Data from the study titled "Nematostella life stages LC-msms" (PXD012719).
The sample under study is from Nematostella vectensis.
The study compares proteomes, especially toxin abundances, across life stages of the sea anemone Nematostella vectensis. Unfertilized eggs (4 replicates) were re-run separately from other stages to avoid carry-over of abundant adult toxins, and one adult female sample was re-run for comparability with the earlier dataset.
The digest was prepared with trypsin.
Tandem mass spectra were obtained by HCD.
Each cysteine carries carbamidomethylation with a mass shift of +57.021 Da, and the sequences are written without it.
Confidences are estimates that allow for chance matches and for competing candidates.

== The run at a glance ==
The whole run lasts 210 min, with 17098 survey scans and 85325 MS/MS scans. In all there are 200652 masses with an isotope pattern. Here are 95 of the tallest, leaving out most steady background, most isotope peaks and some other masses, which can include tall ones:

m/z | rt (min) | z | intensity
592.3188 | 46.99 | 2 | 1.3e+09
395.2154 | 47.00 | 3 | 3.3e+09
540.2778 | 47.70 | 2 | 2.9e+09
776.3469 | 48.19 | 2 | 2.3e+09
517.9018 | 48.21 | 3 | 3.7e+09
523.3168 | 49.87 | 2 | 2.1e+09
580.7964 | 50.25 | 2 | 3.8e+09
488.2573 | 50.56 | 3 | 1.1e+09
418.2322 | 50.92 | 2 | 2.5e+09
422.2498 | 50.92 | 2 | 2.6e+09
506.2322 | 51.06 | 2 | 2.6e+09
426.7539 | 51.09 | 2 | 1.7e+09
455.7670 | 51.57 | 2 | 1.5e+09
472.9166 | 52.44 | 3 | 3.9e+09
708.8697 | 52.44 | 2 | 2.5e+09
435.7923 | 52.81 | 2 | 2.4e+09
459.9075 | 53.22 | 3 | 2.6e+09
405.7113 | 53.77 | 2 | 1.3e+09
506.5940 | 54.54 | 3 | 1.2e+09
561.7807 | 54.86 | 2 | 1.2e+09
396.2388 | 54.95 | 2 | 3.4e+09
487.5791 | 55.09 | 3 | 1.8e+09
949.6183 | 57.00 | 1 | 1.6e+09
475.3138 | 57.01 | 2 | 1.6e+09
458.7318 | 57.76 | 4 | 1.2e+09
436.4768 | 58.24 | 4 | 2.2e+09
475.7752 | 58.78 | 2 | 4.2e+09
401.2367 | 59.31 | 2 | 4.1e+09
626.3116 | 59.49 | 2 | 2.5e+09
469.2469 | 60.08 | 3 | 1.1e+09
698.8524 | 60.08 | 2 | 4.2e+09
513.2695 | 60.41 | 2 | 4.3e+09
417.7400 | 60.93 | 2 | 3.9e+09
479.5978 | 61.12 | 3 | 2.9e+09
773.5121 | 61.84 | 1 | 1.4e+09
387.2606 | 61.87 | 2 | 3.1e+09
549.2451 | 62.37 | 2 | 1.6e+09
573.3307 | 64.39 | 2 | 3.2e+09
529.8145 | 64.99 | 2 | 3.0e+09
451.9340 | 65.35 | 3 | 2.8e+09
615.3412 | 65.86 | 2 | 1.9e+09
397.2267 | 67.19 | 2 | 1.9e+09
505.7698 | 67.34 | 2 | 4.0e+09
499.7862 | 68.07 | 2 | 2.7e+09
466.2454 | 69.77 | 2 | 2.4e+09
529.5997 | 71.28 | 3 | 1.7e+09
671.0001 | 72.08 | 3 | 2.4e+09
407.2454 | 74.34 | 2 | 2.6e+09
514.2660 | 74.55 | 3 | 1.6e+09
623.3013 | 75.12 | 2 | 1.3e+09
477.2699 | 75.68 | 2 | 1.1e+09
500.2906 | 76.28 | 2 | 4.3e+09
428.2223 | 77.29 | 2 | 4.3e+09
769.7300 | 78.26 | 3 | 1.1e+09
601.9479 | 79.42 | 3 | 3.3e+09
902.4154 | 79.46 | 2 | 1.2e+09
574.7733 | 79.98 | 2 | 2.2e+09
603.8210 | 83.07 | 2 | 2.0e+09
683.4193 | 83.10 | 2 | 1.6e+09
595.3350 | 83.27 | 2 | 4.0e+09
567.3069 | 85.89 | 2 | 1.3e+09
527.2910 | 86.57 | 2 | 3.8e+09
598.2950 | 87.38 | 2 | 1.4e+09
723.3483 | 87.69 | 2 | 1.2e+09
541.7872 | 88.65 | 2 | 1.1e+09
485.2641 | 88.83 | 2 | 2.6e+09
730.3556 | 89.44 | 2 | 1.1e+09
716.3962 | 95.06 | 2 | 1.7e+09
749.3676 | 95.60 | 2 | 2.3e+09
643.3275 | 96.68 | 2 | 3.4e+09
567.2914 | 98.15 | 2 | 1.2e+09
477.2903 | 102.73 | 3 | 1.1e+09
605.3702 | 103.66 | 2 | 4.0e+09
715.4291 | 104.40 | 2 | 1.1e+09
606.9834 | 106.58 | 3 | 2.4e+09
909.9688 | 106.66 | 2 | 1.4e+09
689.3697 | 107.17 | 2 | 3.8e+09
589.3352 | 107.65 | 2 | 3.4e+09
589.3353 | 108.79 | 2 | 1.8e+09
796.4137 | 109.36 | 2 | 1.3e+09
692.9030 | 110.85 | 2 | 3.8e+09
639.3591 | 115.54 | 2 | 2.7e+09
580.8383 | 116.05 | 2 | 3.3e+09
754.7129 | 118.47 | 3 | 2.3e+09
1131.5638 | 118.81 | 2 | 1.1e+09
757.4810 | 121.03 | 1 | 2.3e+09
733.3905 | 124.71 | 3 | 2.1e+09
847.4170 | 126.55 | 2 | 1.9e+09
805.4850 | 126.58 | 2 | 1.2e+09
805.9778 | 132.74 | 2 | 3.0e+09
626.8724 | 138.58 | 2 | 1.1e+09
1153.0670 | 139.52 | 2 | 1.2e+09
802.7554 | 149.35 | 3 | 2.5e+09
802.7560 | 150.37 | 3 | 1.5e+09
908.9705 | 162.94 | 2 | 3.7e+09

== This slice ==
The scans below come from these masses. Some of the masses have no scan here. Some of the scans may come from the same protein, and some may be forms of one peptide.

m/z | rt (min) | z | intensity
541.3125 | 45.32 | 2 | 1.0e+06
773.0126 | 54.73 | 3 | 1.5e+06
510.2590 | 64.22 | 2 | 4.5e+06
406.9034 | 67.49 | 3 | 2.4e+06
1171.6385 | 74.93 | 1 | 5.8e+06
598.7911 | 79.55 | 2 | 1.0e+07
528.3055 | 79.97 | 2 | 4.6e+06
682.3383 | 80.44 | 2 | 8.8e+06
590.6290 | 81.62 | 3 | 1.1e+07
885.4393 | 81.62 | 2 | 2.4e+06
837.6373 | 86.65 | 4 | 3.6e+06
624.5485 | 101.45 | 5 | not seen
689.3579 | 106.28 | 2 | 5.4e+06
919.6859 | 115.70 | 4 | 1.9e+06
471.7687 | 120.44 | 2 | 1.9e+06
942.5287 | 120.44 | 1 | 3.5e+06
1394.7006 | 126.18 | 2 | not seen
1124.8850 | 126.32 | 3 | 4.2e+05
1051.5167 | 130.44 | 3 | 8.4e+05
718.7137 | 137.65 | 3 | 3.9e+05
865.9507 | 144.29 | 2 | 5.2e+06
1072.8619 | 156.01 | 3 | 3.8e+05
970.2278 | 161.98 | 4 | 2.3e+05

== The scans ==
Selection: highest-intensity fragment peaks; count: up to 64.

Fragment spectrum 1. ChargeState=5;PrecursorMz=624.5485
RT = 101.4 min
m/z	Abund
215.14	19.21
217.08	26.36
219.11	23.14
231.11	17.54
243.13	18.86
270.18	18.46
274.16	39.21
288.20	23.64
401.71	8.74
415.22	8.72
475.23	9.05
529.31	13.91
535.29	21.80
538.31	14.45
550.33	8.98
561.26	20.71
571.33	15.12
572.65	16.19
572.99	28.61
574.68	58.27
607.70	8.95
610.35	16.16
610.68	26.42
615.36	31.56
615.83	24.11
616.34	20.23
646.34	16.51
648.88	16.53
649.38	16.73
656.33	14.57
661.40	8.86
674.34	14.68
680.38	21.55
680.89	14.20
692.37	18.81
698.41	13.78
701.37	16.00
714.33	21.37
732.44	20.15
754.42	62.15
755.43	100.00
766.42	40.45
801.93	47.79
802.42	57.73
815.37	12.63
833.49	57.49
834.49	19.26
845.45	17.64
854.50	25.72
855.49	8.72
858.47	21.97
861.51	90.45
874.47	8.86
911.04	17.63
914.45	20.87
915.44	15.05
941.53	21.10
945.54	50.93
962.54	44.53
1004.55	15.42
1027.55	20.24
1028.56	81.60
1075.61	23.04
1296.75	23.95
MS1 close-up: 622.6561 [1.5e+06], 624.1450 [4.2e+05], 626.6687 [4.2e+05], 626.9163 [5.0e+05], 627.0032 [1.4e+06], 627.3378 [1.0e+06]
Best match: RPFCLQYTVMVPSLKPLVLHIHNTPR picked at isotope +2 [0.85]
From: CS domain-containing protein (NEMVEDRAFT_v1g245344, A7SHP9)
What each peak is: y7 874.47; y11 1296.75; y11 2+ 648.88; y15 2+ 861.51; y15 3+ 574.68; y16 2+ 911.04; y16 3+ 607.70; b4 561.26; b5 674.34; b6 2+ 401.71; y9-NH3 2+ 535.29; b5-H2O 656.33; y11 2+ isotope 649.38

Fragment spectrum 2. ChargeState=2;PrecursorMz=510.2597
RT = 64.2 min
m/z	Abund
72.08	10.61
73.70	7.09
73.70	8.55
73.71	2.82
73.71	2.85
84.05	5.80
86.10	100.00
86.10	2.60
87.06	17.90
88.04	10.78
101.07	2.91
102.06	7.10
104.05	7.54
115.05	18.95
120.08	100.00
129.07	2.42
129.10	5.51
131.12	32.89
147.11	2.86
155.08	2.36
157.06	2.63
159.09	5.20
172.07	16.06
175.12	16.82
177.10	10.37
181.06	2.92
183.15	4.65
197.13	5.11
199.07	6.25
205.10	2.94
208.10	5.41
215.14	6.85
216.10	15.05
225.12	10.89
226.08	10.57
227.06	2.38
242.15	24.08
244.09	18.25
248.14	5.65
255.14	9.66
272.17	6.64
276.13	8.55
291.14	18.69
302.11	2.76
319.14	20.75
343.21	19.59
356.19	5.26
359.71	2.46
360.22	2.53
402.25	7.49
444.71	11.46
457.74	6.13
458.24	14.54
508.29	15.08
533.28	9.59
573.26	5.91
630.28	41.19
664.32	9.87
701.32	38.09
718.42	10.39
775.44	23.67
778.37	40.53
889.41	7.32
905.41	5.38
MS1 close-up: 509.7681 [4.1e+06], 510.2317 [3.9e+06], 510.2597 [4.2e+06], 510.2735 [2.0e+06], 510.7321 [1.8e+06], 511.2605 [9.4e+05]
Best match: LQNMMNLR [0.99]
From: CS domain-containing protein (NEMVEDRAFT_v1g245344, A7SHP9)
What each peak is: y1 175.12; y3 402.25; y4 533.28; y5 664.32; y6 778.37; b2 242.15; b3 356.19; y7-NH3 889.41; b2-NH3 225.12; imm(Q-NH3) 84.05; imm(L/I) 86.10; imm(N) 87.06; imm(Q) 101.07; imm(M) 104.05

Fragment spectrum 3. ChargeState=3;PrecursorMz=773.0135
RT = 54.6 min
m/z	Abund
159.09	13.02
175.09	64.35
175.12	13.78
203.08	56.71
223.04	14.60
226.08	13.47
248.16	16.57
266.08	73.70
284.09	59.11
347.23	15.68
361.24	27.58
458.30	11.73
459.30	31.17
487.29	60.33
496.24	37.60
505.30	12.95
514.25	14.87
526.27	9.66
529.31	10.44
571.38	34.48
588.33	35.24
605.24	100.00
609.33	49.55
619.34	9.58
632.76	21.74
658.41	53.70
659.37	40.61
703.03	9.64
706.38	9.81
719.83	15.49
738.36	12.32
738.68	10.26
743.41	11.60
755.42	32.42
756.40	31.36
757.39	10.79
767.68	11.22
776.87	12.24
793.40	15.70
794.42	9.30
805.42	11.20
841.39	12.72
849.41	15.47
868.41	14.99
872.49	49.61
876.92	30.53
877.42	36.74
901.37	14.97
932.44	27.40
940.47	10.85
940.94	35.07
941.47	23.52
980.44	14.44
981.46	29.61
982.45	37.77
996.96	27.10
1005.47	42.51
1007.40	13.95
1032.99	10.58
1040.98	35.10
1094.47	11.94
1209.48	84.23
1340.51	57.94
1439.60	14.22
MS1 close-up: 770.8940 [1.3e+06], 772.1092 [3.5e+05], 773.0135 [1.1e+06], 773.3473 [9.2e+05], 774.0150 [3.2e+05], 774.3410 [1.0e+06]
Best match: no reliable match

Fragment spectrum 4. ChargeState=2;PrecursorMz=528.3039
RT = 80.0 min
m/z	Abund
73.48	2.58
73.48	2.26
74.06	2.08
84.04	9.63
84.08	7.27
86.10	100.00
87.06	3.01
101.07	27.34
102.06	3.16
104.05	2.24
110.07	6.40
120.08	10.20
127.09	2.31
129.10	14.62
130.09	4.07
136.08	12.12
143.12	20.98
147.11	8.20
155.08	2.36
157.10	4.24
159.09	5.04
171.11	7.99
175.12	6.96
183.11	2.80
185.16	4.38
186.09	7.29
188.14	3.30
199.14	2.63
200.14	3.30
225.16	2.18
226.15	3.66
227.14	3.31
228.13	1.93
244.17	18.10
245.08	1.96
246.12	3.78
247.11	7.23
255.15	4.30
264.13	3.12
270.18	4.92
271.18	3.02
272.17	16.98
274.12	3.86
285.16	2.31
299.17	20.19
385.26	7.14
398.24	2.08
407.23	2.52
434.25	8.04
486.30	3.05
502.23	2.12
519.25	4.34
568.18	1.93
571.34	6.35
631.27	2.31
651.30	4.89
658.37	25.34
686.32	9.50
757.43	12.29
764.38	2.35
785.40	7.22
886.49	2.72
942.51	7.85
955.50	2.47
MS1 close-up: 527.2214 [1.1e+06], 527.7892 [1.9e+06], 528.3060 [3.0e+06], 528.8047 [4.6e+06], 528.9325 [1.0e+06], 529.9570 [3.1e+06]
Best match: IGQVSWIPR [0.99]
From: CS domain-containing protein (NEMVEDRAFT_v1g245344, A7SHP9)
What each peak is: y1 175.12; y2 272.17; y3 385.26; y4 571.34; y5 658.37; y6 757.43; y8 942.51; b2 171.11; b3 299.17; b4 398.24; y2-NH3 255.15; y7-H2O 2+ 434.25; a2 143.12; a3 271.18; int GQ 186.09; int QV-CO 200.14; int QV 228.13; int SW-CO 246.12; int SW 274.12; int GQV 285.16; imm(Q-NH3) 84.04; imm(L/I) 86.10; imm(Q) 101.07; imm(W) 159.09
Probably mixed in: VGIVSNYFR, charge 2, m/z 527.79; its peaks: b2 157.10; b3 270.18; y5 686.32; y6 785.40; y8 955.50

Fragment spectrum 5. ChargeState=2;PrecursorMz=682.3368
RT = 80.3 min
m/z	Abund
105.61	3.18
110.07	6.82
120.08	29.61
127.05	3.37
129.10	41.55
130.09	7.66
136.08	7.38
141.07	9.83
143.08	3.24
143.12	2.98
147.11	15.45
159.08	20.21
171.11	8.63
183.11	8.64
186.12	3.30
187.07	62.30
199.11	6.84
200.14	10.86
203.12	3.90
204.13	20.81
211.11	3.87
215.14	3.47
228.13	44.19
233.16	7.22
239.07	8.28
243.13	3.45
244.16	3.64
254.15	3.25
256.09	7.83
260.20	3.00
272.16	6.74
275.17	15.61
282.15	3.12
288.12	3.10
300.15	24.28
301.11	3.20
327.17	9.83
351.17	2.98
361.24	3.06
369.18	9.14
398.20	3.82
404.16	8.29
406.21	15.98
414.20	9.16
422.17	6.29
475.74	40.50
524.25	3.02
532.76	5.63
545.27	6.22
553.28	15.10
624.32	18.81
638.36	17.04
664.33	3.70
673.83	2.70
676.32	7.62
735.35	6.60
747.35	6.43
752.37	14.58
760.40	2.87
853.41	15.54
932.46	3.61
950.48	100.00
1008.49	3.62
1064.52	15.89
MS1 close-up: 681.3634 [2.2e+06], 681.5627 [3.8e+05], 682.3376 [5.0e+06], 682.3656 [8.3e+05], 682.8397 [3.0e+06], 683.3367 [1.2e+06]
Best match: GQ[Deamidated]LNPTQAFMAGK [0.99]
From: Hydroxysteroid dehydrogenase-like protein 2 (NEMVEDRAFT_v1g184356, A7S138)
What each peak is: y1 147.11; y2 204.13; y3 275.17; y4 406.21; y5 553.28; y6 624.32; y7 752.37; y9 950.48; y9 2+ 475.74; y10 1064.52; y10 2+ 532.76; b2 187.07; b3 300.15; b4 414.20; y1-H2O 129.10; y1-NH3 130.09; y2-H2O 186.12; y7-NH3 735.35; y9-H2O 932.46; y10-NH3 2+ 524.25; b3-H2O 282.15; a2 159.08; a3 272.16; int PT-CO 171.11; int PT 199.11; int LN-CO 200.14; int Q[Deamidated]L-CO 215.14; int LN 228.13; int Q[Deamidated]L 243.13; int PTQ 327.17; int PTQA 398.20; int PTQAF 545.27; int PTQAFM 676.32; imm(F) 120.08

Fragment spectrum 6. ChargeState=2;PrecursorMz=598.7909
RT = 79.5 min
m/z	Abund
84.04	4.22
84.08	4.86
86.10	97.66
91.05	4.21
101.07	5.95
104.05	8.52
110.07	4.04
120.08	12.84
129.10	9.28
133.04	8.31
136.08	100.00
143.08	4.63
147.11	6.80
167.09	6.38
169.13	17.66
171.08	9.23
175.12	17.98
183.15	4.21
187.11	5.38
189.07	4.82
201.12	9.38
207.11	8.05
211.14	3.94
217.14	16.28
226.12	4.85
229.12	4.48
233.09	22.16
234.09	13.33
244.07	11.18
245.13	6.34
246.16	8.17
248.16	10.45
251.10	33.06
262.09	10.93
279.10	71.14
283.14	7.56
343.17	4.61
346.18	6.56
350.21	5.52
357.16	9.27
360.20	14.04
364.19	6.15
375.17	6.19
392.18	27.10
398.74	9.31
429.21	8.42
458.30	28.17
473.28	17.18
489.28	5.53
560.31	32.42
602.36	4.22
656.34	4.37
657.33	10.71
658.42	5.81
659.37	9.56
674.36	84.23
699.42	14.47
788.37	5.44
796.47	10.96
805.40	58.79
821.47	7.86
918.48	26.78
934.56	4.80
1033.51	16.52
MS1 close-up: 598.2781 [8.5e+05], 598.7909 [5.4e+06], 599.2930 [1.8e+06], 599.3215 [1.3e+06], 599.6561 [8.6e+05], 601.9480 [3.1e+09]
Best match: YDLMNSINAR [0.99]
From: Hydroxysteroid dehydrogenase-like protein 2 (NEMVEDRAFT_v1g184356, A7S138)
What each peak is: y1 175.12; y2 246.16; y3 360.20; y4 473.28; y5 560.31; y6 674.36; y7 805.40; y8 918.48; y9 1033.51; b2 279.10; b3 392.18; y3-NH3 343.17; y6-H2O 656.34; y6-NH3 657.33; y7-NH3 788.37; a2 251.10; a3 364.19; int SI 201.12; int LM-CO 217.14; int DL 229.12; int LM 245.13; imm(L/I) 86.10; imm(M) 104.05; imm(Y) 136.08

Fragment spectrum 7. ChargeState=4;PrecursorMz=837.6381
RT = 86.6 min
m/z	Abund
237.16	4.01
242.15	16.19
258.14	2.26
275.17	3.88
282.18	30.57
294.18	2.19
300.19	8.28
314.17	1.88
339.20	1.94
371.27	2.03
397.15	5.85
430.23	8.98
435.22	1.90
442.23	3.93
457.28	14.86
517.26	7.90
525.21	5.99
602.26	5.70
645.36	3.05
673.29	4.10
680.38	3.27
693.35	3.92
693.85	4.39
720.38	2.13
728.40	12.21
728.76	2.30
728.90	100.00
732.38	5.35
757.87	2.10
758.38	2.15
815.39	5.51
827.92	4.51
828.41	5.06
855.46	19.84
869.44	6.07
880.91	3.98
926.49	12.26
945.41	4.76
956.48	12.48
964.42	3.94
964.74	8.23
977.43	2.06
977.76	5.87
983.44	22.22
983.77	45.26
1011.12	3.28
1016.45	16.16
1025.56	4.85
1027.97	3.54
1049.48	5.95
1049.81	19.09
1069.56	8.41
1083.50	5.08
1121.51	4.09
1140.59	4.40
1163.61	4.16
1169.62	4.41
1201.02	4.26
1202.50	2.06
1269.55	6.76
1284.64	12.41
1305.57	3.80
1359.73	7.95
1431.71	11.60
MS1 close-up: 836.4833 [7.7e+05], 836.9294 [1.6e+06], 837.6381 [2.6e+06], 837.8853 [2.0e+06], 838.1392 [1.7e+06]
Best match: VTVVGGPQAHCWYMMDETGSALSHSSTPNVK picked at isotope +1 [0.98]
From: CS domain-containing protein (NEMVEDRAFT_v1g245344, A7SHP9)
What each peak is: y4 457.28; y6 645.36; y7 732.38; y8 869.44; y8 2+ 435.22; y9 956.48; y10 1069.56; y11 1140.59; y13 1284.64; y14 2+ 693.35; y15 2+ 757.87; y16 2+ 815.39; y17 2+ 880.91; y19 2+ 1027.97; y21 2+ 1201.02; y22 2+ 1269.55; y25 3+ 945.41; y26 3+ 964.42; y27 3+ 983.44; y28 3+ 1016.45; y29 3+ 1049.48; b3 300.19; y6-H2O 2+ 314.17; b3-H2O 282.18; y14 2+ isotope 693.85; y27 3+ isotope 983.77; y29 3+ isotope 1049.81

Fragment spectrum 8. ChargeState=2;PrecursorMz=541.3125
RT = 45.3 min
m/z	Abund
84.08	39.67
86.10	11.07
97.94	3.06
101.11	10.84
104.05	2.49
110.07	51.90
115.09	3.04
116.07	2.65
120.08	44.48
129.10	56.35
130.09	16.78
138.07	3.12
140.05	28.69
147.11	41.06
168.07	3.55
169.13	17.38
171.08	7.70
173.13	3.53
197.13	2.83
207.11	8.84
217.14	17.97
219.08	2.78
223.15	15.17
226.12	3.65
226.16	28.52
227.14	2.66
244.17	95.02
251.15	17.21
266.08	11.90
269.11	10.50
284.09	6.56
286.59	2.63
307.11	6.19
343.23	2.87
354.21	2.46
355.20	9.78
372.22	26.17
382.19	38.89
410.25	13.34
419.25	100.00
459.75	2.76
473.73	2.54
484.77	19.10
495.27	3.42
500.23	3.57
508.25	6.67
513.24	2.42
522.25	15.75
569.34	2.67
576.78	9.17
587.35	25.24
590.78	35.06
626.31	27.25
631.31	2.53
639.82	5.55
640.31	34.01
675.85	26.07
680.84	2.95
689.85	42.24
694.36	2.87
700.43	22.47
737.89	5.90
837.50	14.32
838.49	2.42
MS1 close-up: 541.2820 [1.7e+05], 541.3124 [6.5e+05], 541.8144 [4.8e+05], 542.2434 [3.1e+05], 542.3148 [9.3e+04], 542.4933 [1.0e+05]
Best match: LMHISKPQK [0.95]
From: Large ribosomal subunit protein eL34 (NEMVEDRAFT_v1g237122, A7SCX9)
What each peak is: y1 147.11; y3 372.22; y5 587.35; y6 700.43; y7 837.50; y7 2+ 419.25; y8 2+ 484.77; b3 382.19; b4 495.27; y1-H2O 129.10; y1-NH3 130.09; y3-H2O 354.21; y5-H2O 569.34; y7-H2O 2+ 410.25; b8-NH3 2+ 459.75; a2 217.14; imm(K-NH3) 84.08; imm(L/I) 86.10; imm(K) 101.11; imm(M) 104.05; imm(H) 110.07

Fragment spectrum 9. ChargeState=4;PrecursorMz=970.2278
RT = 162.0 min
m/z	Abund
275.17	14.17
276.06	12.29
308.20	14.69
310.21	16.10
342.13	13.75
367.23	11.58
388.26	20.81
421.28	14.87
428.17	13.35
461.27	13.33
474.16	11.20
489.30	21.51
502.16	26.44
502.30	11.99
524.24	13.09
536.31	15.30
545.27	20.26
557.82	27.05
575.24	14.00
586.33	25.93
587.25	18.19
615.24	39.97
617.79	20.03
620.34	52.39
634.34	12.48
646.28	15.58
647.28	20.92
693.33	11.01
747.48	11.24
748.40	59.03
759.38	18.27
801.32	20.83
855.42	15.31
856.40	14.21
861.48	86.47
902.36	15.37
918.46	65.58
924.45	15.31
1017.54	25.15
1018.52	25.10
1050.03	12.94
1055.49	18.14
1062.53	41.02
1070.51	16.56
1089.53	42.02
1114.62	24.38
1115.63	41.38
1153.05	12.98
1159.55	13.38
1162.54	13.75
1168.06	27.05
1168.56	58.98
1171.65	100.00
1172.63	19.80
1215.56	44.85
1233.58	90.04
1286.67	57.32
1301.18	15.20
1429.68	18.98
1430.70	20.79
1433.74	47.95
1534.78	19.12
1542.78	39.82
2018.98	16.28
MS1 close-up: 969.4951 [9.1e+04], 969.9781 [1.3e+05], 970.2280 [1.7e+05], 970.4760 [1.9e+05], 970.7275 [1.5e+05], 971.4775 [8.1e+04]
Best match: GSPPIIDGDFYAPVLPDECIWTFDGPGVLQMTLQK picked at isotope +1 [0.90]
From: CS domain-containing protein (NEMVEDRAFT_v1g245344, A7SHP9)
What each peak is: y2 275.17; y3 388.26; y4 489.30; y5 620.34; y6 748.40; y7 861.48; y10 1114.62; y10 2+ 557.82; y11 1171.65; y11 2+ 586.33; y12 1286.67; y13 1433.74; y14 1534.78; y20 2+ 1168.06; b11 1162.54; b12 1233.58; b14 1429.68; b15 1542.78; y14-NH3 2+ 759.38; y20-NH3 2+ 1159.55; y25-H2O 2+ 1430.70; b12-H2O 1215.56; int PPI 308.20; int PVL 310.21; int PDE 342.13; int PGVL 367.23; int PDEC 502.16; int PPIID 536.31; int PDECI 615.24; int PDECIW 801.32; y10 isotope 1115.63; y20 2+ isotope 1168.56

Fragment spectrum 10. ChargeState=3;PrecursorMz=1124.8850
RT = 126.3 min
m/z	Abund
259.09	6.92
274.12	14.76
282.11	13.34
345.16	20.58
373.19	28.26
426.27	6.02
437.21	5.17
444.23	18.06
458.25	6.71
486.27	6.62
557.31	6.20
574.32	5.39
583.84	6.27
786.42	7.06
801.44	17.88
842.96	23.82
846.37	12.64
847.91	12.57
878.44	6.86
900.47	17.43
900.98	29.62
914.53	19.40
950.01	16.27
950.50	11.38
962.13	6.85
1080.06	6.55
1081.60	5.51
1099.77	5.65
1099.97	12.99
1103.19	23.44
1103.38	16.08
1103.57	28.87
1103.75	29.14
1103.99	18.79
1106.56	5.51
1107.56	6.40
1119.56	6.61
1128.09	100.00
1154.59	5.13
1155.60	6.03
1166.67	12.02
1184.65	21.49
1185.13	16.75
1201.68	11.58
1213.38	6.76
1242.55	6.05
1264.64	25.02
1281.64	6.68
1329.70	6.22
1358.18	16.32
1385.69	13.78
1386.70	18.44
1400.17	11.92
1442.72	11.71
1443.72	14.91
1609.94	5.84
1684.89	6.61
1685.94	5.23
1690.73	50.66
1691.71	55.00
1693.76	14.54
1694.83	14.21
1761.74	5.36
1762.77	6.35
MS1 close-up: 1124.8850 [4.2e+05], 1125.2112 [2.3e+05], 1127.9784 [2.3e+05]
Best match: EVEENGGQCLPCVVDIRDESAVLGAVQEAVK picked at isotope +2 [0.85]
From: Hydroxysteroid dehydrogenase-like protein 2 (NEMVEDRAFT_v1g184356, A7S138)
What each peak is: y5 574.32; y8 801.44; y9 914.53; y15 2+ 786.42; y16 1684.89; y16 2+ 842.96; y17 2+ 900.47; y18 2+ 950.01; y21 2+ 1128.09; y22 2+ 1184.65; y23 2+ 1264.64; y26 2+ 1385.69; y27 2+ 1442.72; y21-NH3 2+ 1119.56; y17 2+ isotope 900.98

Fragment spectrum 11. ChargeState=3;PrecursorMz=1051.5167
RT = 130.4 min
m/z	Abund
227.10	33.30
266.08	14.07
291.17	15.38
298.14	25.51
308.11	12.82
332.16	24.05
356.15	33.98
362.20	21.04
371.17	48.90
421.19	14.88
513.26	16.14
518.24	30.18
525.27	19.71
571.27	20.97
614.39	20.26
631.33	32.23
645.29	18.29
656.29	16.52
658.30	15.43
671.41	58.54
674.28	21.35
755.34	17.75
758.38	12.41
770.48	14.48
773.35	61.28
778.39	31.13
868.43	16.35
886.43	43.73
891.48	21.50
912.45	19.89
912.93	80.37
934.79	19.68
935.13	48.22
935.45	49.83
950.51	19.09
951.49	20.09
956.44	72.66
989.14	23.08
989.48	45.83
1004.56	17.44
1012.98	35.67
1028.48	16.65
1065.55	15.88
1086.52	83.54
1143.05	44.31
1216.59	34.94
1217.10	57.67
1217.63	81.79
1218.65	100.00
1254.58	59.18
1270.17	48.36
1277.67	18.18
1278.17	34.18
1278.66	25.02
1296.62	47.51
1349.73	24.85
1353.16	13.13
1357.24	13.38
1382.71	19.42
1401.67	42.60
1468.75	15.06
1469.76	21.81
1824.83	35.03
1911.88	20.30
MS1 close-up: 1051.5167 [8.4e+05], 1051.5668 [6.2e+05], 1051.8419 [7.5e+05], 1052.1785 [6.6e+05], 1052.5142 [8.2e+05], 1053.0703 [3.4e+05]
Best match: VSYPLCFIFISPQGCKPELQMMYAGSK picked at isotope +1 [0.90]
From: ADF-H domain-containing protein (NEMVEDRAFT_v1g174161, A7STG9)
What each peak is: y3 291.17; y4 362.20; y5 525.27; y9 1028.48; y11 1254.58; y16 1824.83; y16 2+ 912.93; y17 1911.88; y17 2+ 956.44; y18 2+ 1012.98; y19 2+ 1086.52; y20 2+ 1143.05; y21 2+ 1216.59; y22 2+ 1296.62; y23 2+ 1353.16; y24 2+ 1401.67; y25 3+ 989.14; b3-H2O 332.16; b17-NH3 2+ 989.48; int PLC 371.17; int LCF 421.19; int PLCF 518.24; int PQGCK 571.27; int PLCFI 631.33; int PLCFIF 778.39; y21 2+ isotope 1217.10

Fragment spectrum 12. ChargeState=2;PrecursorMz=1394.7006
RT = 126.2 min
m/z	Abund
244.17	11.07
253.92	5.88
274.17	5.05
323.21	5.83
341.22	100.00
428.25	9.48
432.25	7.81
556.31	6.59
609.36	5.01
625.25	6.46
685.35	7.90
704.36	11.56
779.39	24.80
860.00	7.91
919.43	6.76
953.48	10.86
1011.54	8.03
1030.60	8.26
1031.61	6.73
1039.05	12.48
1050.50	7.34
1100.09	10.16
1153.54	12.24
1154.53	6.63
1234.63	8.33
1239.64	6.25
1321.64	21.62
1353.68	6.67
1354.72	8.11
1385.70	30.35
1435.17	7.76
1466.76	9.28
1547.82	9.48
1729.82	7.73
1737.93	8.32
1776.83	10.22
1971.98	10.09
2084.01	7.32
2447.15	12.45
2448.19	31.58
Best match: AKEFLDLGHNDLISALMYAEGASPPK picked at isotope +1 [0.90]
From: CS domain-containing protein (NEMVEDRAFT_v1g245344, A7SHP9)
What each peak is: y2 244.17; y3 341.22; y4 428.25; y6 556.31; y7 685.35; y10 1050.50; y12 1234.63; y13 1321.64; y15 1547.82; y20 2084.01; b6 704.36; b9 1011.54; b12 1353.68; b13 1466.76; b16 1737.93; b23 2447.15; y3-H2O 323.21; precursor-NH3 2+ 1385.70

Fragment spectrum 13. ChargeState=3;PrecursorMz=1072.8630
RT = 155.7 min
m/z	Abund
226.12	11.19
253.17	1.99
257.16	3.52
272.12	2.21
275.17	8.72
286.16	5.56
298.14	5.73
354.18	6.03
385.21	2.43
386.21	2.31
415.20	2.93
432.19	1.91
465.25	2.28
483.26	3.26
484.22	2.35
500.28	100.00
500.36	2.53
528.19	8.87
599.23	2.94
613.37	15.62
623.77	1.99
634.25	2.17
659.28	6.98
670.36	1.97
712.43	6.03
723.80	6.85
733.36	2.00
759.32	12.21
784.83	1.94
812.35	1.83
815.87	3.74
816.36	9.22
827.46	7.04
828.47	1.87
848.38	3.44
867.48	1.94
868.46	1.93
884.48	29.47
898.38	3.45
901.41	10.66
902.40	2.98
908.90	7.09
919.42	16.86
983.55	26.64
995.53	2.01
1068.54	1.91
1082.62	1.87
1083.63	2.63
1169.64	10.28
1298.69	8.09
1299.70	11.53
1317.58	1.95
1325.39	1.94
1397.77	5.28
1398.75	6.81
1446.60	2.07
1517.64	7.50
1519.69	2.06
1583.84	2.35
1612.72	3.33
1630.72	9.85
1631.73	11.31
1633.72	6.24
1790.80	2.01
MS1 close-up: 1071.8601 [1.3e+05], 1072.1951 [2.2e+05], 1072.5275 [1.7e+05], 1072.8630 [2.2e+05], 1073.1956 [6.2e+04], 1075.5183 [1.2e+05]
Best match: TLGCTSLDAPDDAEALWVESVVGDVLPQQK picked at isotope +3 [0.99]
From: CS domain-containing protein (NEMVEDRAFT_v1g245344, A7SHP9)
What each peak is: y2 275.17; y4 500.28; y5 613.37; y6 712.43; y7 827.46; y8 884.48; y9 983.55; y10 1082.62; y11 1169.64; y12 1298.69; y13 1397.77; y14 1583.84; b4 432.19; b7 733.36; b8 848.38; b9 919.42; b13 1317.58; b14 1446.60; b15 1517.64; b16 1630.72; y2-H2O 257.16; y3-NH3 386.21; y4-NH3 483.26; b9-H2O 901.41; b16-H2O 1612.72; int PQ 226.12; int AEA 272.12; int WV 286.16; int PQQ 354.18; int WVE 415.20; int PDDAE 528.19; int PDDAEA 599.23; y10 isotope 1083.63; y12 isotope 1299.70; b16 isotope 1631.73

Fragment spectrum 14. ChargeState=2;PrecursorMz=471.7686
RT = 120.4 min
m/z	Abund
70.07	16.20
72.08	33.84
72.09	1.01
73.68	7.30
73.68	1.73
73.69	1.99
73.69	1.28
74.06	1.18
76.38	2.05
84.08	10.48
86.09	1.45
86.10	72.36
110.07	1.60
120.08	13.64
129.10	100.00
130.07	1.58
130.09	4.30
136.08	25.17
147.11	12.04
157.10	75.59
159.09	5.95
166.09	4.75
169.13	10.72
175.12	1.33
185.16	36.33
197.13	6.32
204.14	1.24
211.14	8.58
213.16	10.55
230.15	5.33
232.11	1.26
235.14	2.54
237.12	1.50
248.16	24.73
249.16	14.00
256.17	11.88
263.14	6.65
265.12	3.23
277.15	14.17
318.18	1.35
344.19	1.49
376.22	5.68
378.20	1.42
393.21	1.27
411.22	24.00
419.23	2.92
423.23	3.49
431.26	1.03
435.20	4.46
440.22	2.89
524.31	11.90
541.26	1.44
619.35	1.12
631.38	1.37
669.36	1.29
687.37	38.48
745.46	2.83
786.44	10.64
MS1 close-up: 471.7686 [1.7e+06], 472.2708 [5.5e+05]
Best match: [Carbamyl]-LVYLYTK [0.90]
From: Large ribosomal subunit protein eL34 (NEMVEDRAFT_v1g237122, A7SCX9)
What each peak is: y1 147.11; y2 248.16; y3 411.22; y4 524.31; y5 687.37; y5 2+ 344.19; y6 786.44; b1 157.10; b2 256.17; b3 419.23; y1-NH3 130.09; y2-H2O 230.15; y3-H2O 393.21; y5-H2O 669.36; a1 129.10; int VY-CO 235.14; int YT-CO 237.12; int YL-CO 249.16; int VY 263.14; int YT 265.12; int YL 277.15; int VYL 376.22; int LYT 378.20; int YLY 440.22; int YLYT 541.26; imm(V) 72.08; imm(T) 74.06; imm(K-NH3) 84.08; imm(L/I) 86.10; imm(Y) 136.08

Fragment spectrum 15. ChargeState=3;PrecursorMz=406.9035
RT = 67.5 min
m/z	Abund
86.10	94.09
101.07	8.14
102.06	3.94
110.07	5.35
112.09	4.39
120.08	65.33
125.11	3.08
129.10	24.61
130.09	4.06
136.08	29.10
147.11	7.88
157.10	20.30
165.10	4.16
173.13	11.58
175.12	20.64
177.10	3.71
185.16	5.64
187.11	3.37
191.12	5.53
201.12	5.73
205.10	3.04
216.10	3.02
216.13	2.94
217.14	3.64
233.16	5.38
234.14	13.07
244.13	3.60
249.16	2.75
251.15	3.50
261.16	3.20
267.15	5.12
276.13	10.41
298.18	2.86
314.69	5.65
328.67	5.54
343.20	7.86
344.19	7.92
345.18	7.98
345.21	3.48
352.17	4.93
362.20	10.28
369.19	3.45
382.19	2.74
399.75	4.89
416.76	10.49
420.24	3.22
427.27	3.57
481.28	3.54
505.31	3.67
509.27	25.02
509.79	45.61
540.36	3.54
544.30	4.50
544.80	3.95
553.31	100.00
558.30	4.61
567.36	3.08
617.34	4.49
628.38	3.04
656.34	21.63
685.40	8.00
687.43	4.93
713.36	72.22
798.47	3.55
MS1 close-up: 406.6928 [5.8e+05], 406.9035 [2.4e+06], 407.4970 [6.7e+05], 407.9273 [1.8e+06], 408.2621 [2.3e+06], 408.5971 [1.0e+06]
Best match: LSGEQFLLRR [0.99]
From: CS domain-containing protein (NEMVEDRAFT_v1g245344, A7SHP9)
What each peak is: y1 175.12; y6 2+ 416.76; y7 2+ 481.28; y8 2+ 509.79; y9 2+ 553.31; b2 201.12; y3-NH3 427.27; y4-NH3 540.36; y5-NH3 687.43; y9-H2O 2+ 544.30; y9-NH3 2+ 544.80; a2 173.13; int FL-CO 233.16; int FL 261.16; int QF 276.13; imm(L/I) 86.10; imm(Q) 101.07; imm(E) 102.06; imm(R-NH3) 112.09; imm(F) 120.08

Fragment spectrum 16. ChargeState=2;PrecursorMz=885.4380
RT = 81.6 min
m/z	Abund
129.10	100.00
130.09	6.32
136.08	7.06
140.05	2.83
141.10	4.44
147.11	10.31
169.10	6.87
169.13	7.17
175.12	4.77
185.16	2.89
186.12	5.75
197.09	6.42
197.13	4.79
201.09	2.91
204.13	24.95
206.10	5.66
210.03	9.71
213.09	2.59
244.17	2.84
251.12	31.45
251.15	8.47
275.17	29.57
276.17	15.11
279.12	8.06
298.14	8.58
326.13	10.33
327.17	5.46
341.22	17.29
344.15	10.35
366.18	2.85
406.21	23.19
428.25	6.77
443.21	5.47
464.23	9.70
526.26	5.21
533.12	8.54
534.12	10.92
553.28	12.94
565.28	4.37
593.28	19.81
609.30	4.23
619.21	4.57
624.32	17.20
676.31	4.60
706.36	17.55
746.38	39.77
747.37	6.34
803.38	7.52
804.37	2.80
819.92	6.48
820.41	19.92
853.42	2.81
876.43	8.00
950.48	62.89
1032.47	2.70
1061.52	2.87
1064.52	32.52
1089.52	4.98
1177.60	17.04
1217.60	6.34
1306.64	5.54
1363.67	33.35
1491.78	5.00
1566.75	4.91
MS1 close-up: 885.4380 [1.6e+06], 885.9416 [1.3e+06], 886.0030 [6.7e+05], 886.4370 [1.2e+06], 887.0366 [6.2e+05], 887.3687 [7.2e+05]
Against scan 5, this peptide measures about 406.20 Da heavier. Shared peaks include that scan's y1, y2, y3, y4, y5, y6, y9 and y10. Moved by the same mass: that scan's b2 to 593.28 (b5 here), b3 to 706.36 (b6 here), b4 to 820.41 (b7 here).
Best match: MFKGQ[Deamidated]LNPTQAFMAGK [0.99]
From: Hydroxysteroid dehydrogenase-like protein 2 (NEMVEDRAFT_v1g184356, A7S138)
What each peak is: y1 147.11; y2 204.13; y3 275.17; y4 406.21; y5 553.28; y6 624.32; y8 853.42; y9 950.48; y10 1064.52; y11 1177.60; y12 1306.64; y13 1363.67; y14 1491.78; y14 2+ 746.38; y15 2+ 819.92; b2 279.12; b4 464.23; b5 593.28; b6 706.36; b7 820.41; b11 1217.60; b11 2+ 609.30; b14 1566.75; y1-H2O 129.10; y1-NH3 130.09; y2-H2O 186.12; b7-NH3 803.38; a2 251.12; a5 565.28; precursor-H2O 2+ 876.43; int FK 276.17; int PTQ 327.17; int KGQ[Deamidated]L 428.25; int PTQAFM 676.31

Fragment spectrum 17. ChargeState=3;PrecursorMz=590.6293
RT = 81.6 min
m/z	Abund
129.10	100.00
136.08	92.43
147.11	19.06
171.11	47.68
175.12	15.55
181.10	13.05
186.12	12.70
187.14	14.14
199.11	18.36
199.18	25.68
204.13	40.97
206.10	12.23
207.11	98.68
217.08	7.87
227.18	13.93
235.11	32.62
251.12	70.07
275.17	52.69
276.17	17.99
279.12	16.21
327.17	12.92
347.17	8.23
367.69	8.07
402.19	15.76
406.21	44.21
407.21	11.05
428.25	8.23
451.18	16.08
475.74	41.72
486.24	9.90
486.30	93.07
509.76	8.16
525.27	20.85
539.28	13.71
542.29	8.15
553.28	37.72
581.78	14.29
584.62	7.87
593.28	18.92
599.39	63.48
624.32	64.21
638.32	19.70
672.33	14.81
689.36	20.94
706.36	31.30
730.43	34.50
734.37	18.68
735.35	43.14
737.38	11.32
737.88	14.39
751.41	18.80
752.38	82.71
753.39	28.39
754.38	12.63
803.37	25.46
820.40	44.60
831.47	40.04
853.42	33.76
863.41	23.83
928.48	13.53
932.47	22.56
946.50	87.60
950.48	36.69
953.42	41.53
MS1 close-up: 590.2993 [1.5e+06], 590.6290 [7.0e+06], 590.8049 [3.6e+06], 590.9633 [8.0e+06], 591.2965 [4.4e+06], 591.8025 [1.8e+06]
The same neutral mass as scan 16, at another charge and at about the same time. Shared peaks include that scan's y1, y2, y3, y4, y5, y6, y8 and y9.
Best match: MFKGQ[Deamidated]LNPTQAFMAGK [0.95]
From: Hydroxysteroid dehydrogenase-like protein 2 (NEMVEDRAFT_v1g184356, A7S138)
What each peak is: y1 147.11; y2 204.13; y3 275.17; y4 406.21; y5 553.28; y6 624.32; y7 752.38; y8 853.42; y9 950.48; y9 2+ 475.74; b2 279.12; b3 407.21; b5 593.28; b6 706.36; b7 820.40; b9 2+ 509.76; y1-H2O 129.10; y2-H2O 186.12; y7-NH3 735.35; y9-H2O 932.47; y14-H2O 2+ 737.38; b7-NH3 803.37; b7-NH3 2+ 402.19; a2 251.12; precursor-H2O 3+ 584.62; int PT-CO 171.11; int PT-H2O 181.10; int PT 199.11; int FK 276.17; int PTQ 327.17; int QAF 347.17; int KGQ[Deamidated]L 428.25; y14-H2O 2+ isotope 737.88

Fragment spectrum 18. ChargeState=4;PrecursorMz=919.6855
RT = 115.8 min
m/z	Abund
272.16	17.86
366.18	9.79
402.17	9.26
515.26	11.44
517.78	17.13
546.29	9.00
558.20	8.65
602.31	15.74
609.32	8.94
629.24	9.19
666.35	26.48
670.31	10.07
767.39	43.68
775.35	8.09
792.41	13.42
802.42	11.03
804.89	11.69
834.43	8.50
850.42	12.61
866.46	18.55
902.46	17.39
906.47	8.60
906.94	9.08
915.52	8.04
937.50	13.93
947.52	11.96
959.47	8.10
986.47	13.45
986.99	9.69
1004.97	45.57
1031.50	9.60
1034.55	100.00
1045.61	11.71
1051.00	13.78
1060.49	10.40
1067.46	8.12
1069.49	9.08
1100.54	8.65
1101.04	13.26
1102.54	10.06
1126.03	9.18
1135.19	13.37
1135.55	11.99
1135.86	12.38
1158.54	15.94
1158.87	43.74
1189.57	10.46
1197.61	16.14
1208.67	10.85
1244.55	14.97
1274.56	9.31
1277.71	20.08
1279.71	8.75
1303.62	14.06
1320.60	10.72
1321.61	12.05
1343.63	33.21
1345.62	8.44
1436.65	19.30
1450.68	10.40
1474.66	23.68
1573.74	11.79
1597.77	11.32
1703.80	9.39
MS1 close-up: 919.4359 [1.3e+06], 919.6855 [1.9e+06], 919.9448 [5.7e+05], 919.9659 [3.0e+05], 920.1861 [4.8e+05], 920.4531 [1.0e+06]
Best match: SIAFFVHPDDDVMVECLDGSNKYPAVTGGEYLK picked at isotope +2 [0.99]
From: Non-haem dioxygenase N-terminal domain-containing protein (NEMVEDRAFT_v1g243205, A7S6H3)
What each peak is: y5 609.32; y6 666.35; y7 767.39; y8 866.46; y9 937.50; y10 1034.55; y10 2+ 517.78; y11 1197.61; y15 2+ 792.41; y17 2+ 906.47; y18 2+ 986.47; y19 2+ 1051.00; y20 2+ 1100.54; y26 2+ 1436.65; y31 3+ 1158.54; b3 272.16; b7 802.42; b11 1244.55; b12 1343.63; b13 1474.66; b14 1573.74; b23 2+ 1320.60; y24-H2O 2+ 1321.61; int AFF 366.18; y20 2+ isotope 1101.04; y31 3+ isotope 1158.87

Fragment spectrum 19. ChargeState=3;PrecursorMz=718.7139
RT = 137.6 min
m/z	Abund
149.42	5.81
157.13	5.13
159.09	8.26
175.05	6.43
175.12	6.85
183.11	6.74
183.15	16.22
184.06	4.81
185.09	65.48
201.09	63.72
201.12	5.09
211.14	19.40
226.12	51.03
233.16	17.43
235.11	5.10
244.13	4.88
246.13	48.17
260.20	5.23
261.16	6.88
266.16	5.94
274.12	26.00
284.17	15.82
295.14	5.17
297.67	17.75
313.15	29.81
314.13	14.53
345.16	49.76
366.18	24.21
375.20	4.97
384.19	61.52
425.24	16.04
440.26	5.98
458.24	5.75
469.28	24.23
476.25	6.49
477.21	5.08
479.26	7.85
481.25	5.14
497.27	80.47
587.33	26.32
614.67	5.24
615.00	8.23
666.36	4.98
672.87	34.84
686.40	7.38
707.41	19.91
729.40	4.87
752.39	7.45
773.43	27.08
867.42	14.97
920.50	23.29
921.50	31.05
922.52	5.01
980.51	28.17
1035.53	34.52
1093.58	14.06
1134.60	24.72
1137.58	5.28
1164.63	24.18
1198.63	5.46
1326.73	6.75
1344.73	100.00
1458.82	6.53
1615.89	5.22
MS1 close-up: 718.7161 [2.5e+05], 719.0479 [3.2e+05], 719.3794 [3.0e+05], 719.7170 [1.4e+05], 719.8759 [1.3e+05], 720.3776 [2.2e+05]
Best match: [Acetyl]-AAEPQSAIPIVDFSVFGVHK [0.99]
From: Non-haem dioxygenase N-terminal domain-containing protein (NEMVEDRAFT_v1g243205, A7S6H3)
What each peak is: y2 284.17; y4 440.26; y5 587.33; y6 686.40; y7 773.43; y8 920.50; y9 1035.53; y10 1134.60; y12 1344.73; y12 2+ 672.87; y15 1615.89; b2 185.09; b3 314.13; y2-H2O 266.16; y12-H2O 1326.73; int PQS-H2O 295.14; int PQS 313.15; int PQSA 384.19; int PIVD 425.24; int PQSAI 497.27

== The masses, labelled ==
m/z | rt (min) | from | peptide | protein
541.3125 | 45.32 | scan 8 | LMHISKPQK | Large ribosomal subunit protein eL34 (A7SCX9)
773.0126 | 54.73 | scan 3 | unlabelled | -
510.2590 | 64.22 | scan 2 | LQNMMNLR | CS domain-containing protein (A7SHP9)
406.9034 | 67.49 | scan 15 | LSGEQFLLRR | CS domain-containing protein (A7SHP9)
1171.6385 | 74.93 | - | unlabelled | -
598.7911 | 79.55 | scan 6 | YDLMNSINAR | Hydroxysteroid dehydrogenase-like protein 2 (A7S138)
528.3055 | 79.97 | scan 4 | IGQVSWIPR | CS domain-containing protein (A7SHP9)
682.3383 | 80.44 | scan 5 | GQ[Deamidated]LNPTQAFMAGK | Hydroxysteroid dehydrogenase-like protein 2 (A7S138)
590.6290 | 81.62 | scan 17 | MFKGQ[Deamidated]LNPTQAFMAGK | Hydroxysteroid dehydrogenase-like protein 2 (A7S138)
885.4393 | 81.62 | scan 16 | MFKGQ[Deamidated]LNPTQAFMAGK | Hydroxysteroid dehydrogenase-like protein 2 (A7S138)
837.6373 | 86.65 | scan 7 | VTVVGGPQAHCWYMMDETGSALSHSSTPNVK picked at isotope +1 | CS domain-containing protein (A7SHP9)
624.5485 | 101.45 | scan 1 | RPFCLQYTVMVPSLKPLVLHIHNTPR picked at isotope +2 | CS domain-containing protein (A7SHP9)
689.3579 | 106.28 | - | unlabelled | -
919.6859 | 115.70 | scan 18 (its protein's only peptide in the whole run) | SIAFFVHPDDDVMVECLDGSNKYPAVTGGEYLK picked at isotope +2 | Non-haem dioxygenase N-terminal domain-containing protein (A7S6H3) (rests on one peptide)
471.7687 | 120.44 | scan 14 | [Carbamyl]-LVYLYTK | Large ribosomal subunit protein eL34 (A7SCX9)
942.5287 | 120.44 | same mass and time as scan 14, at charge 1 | [Carbamyl]-LVYLYTK | Large ribosomal subunit protein eL34 (A7SCX9)
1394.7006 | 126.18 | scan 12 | AKEFLDLGHNDLISALMYAEGASPPK picked at isotope +1 | CS domain-containing protein (A7SHP9)
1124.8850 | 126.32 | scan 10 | EVEENGGQCLPCVVDIRDESAVLGAVQEAVK picked at isotope +2 | Hydroxysteroid dehydrogenase-like protein 2 (A7S138)
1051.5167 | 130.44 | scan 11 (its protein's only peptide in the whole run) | VSYPLCFIFISPQGCKPELQMMYAGSK picked at isotope +1 | ADF-H domain-containing protein (A7STG9) (rests on one peptide)
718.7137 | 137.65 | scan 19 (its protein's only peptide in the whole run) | [Acetyl]-AAEPQSAIPIVDFSVFGVHK | Non-haem dioxygenase N-terminal domain-containing protein (A7S6H3) (rests on one peptide)
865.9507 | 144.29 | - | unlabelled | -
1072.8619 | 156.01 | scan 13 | TLGCTSLDAPDDAEALWVESVVGDVLPQQK picked at isotope +3 | CS domain-containing protein (A7SHP9)
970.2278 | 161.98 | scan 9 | GSPPIIDGDFYAPVLPDECIWTFDGPGVLQMTLQK picked at isotope +1 | CS domain-containing protein (A7SHP9)

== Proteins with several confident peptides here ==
- Scans 1, 2, 4, 7, 9, 12, 13 and 15: 8 peptides of CS domain-containing protein (NEMVEDRAFT_v1g245344, A7SHP9). These scans cover residues 107-114, 142-167, 273-307, 362-392, 513-542, 546-555, 566-574 and 645-670 of its 815 residues.
- Scans 5, 6, 10, 16 and 17: 4 peptides of Hydroxysteroid dehydrogenase-like protein 2 (NEMVEDRAFT_v1g184356, A7S138). These scans cover residues 59-89, 117-126 and 376-391 of its 415 residues.
- Scans 8 and 14: 2 peptides of Large ribosomal subunit protein eL34 (NEMVEDRAFT_v1g237122, A7SCX9). These scans cover residues 30-36 and 62-70 of its 114 residues.
- Scans 18 and 19: 2 peptides of Non-haem dioxygenase N-terminal domain-containing protein (NEMVEDRAFT_v1g243205, A7S6H3). These scans cover residues 2-21 and 204-236 of its 245 residues.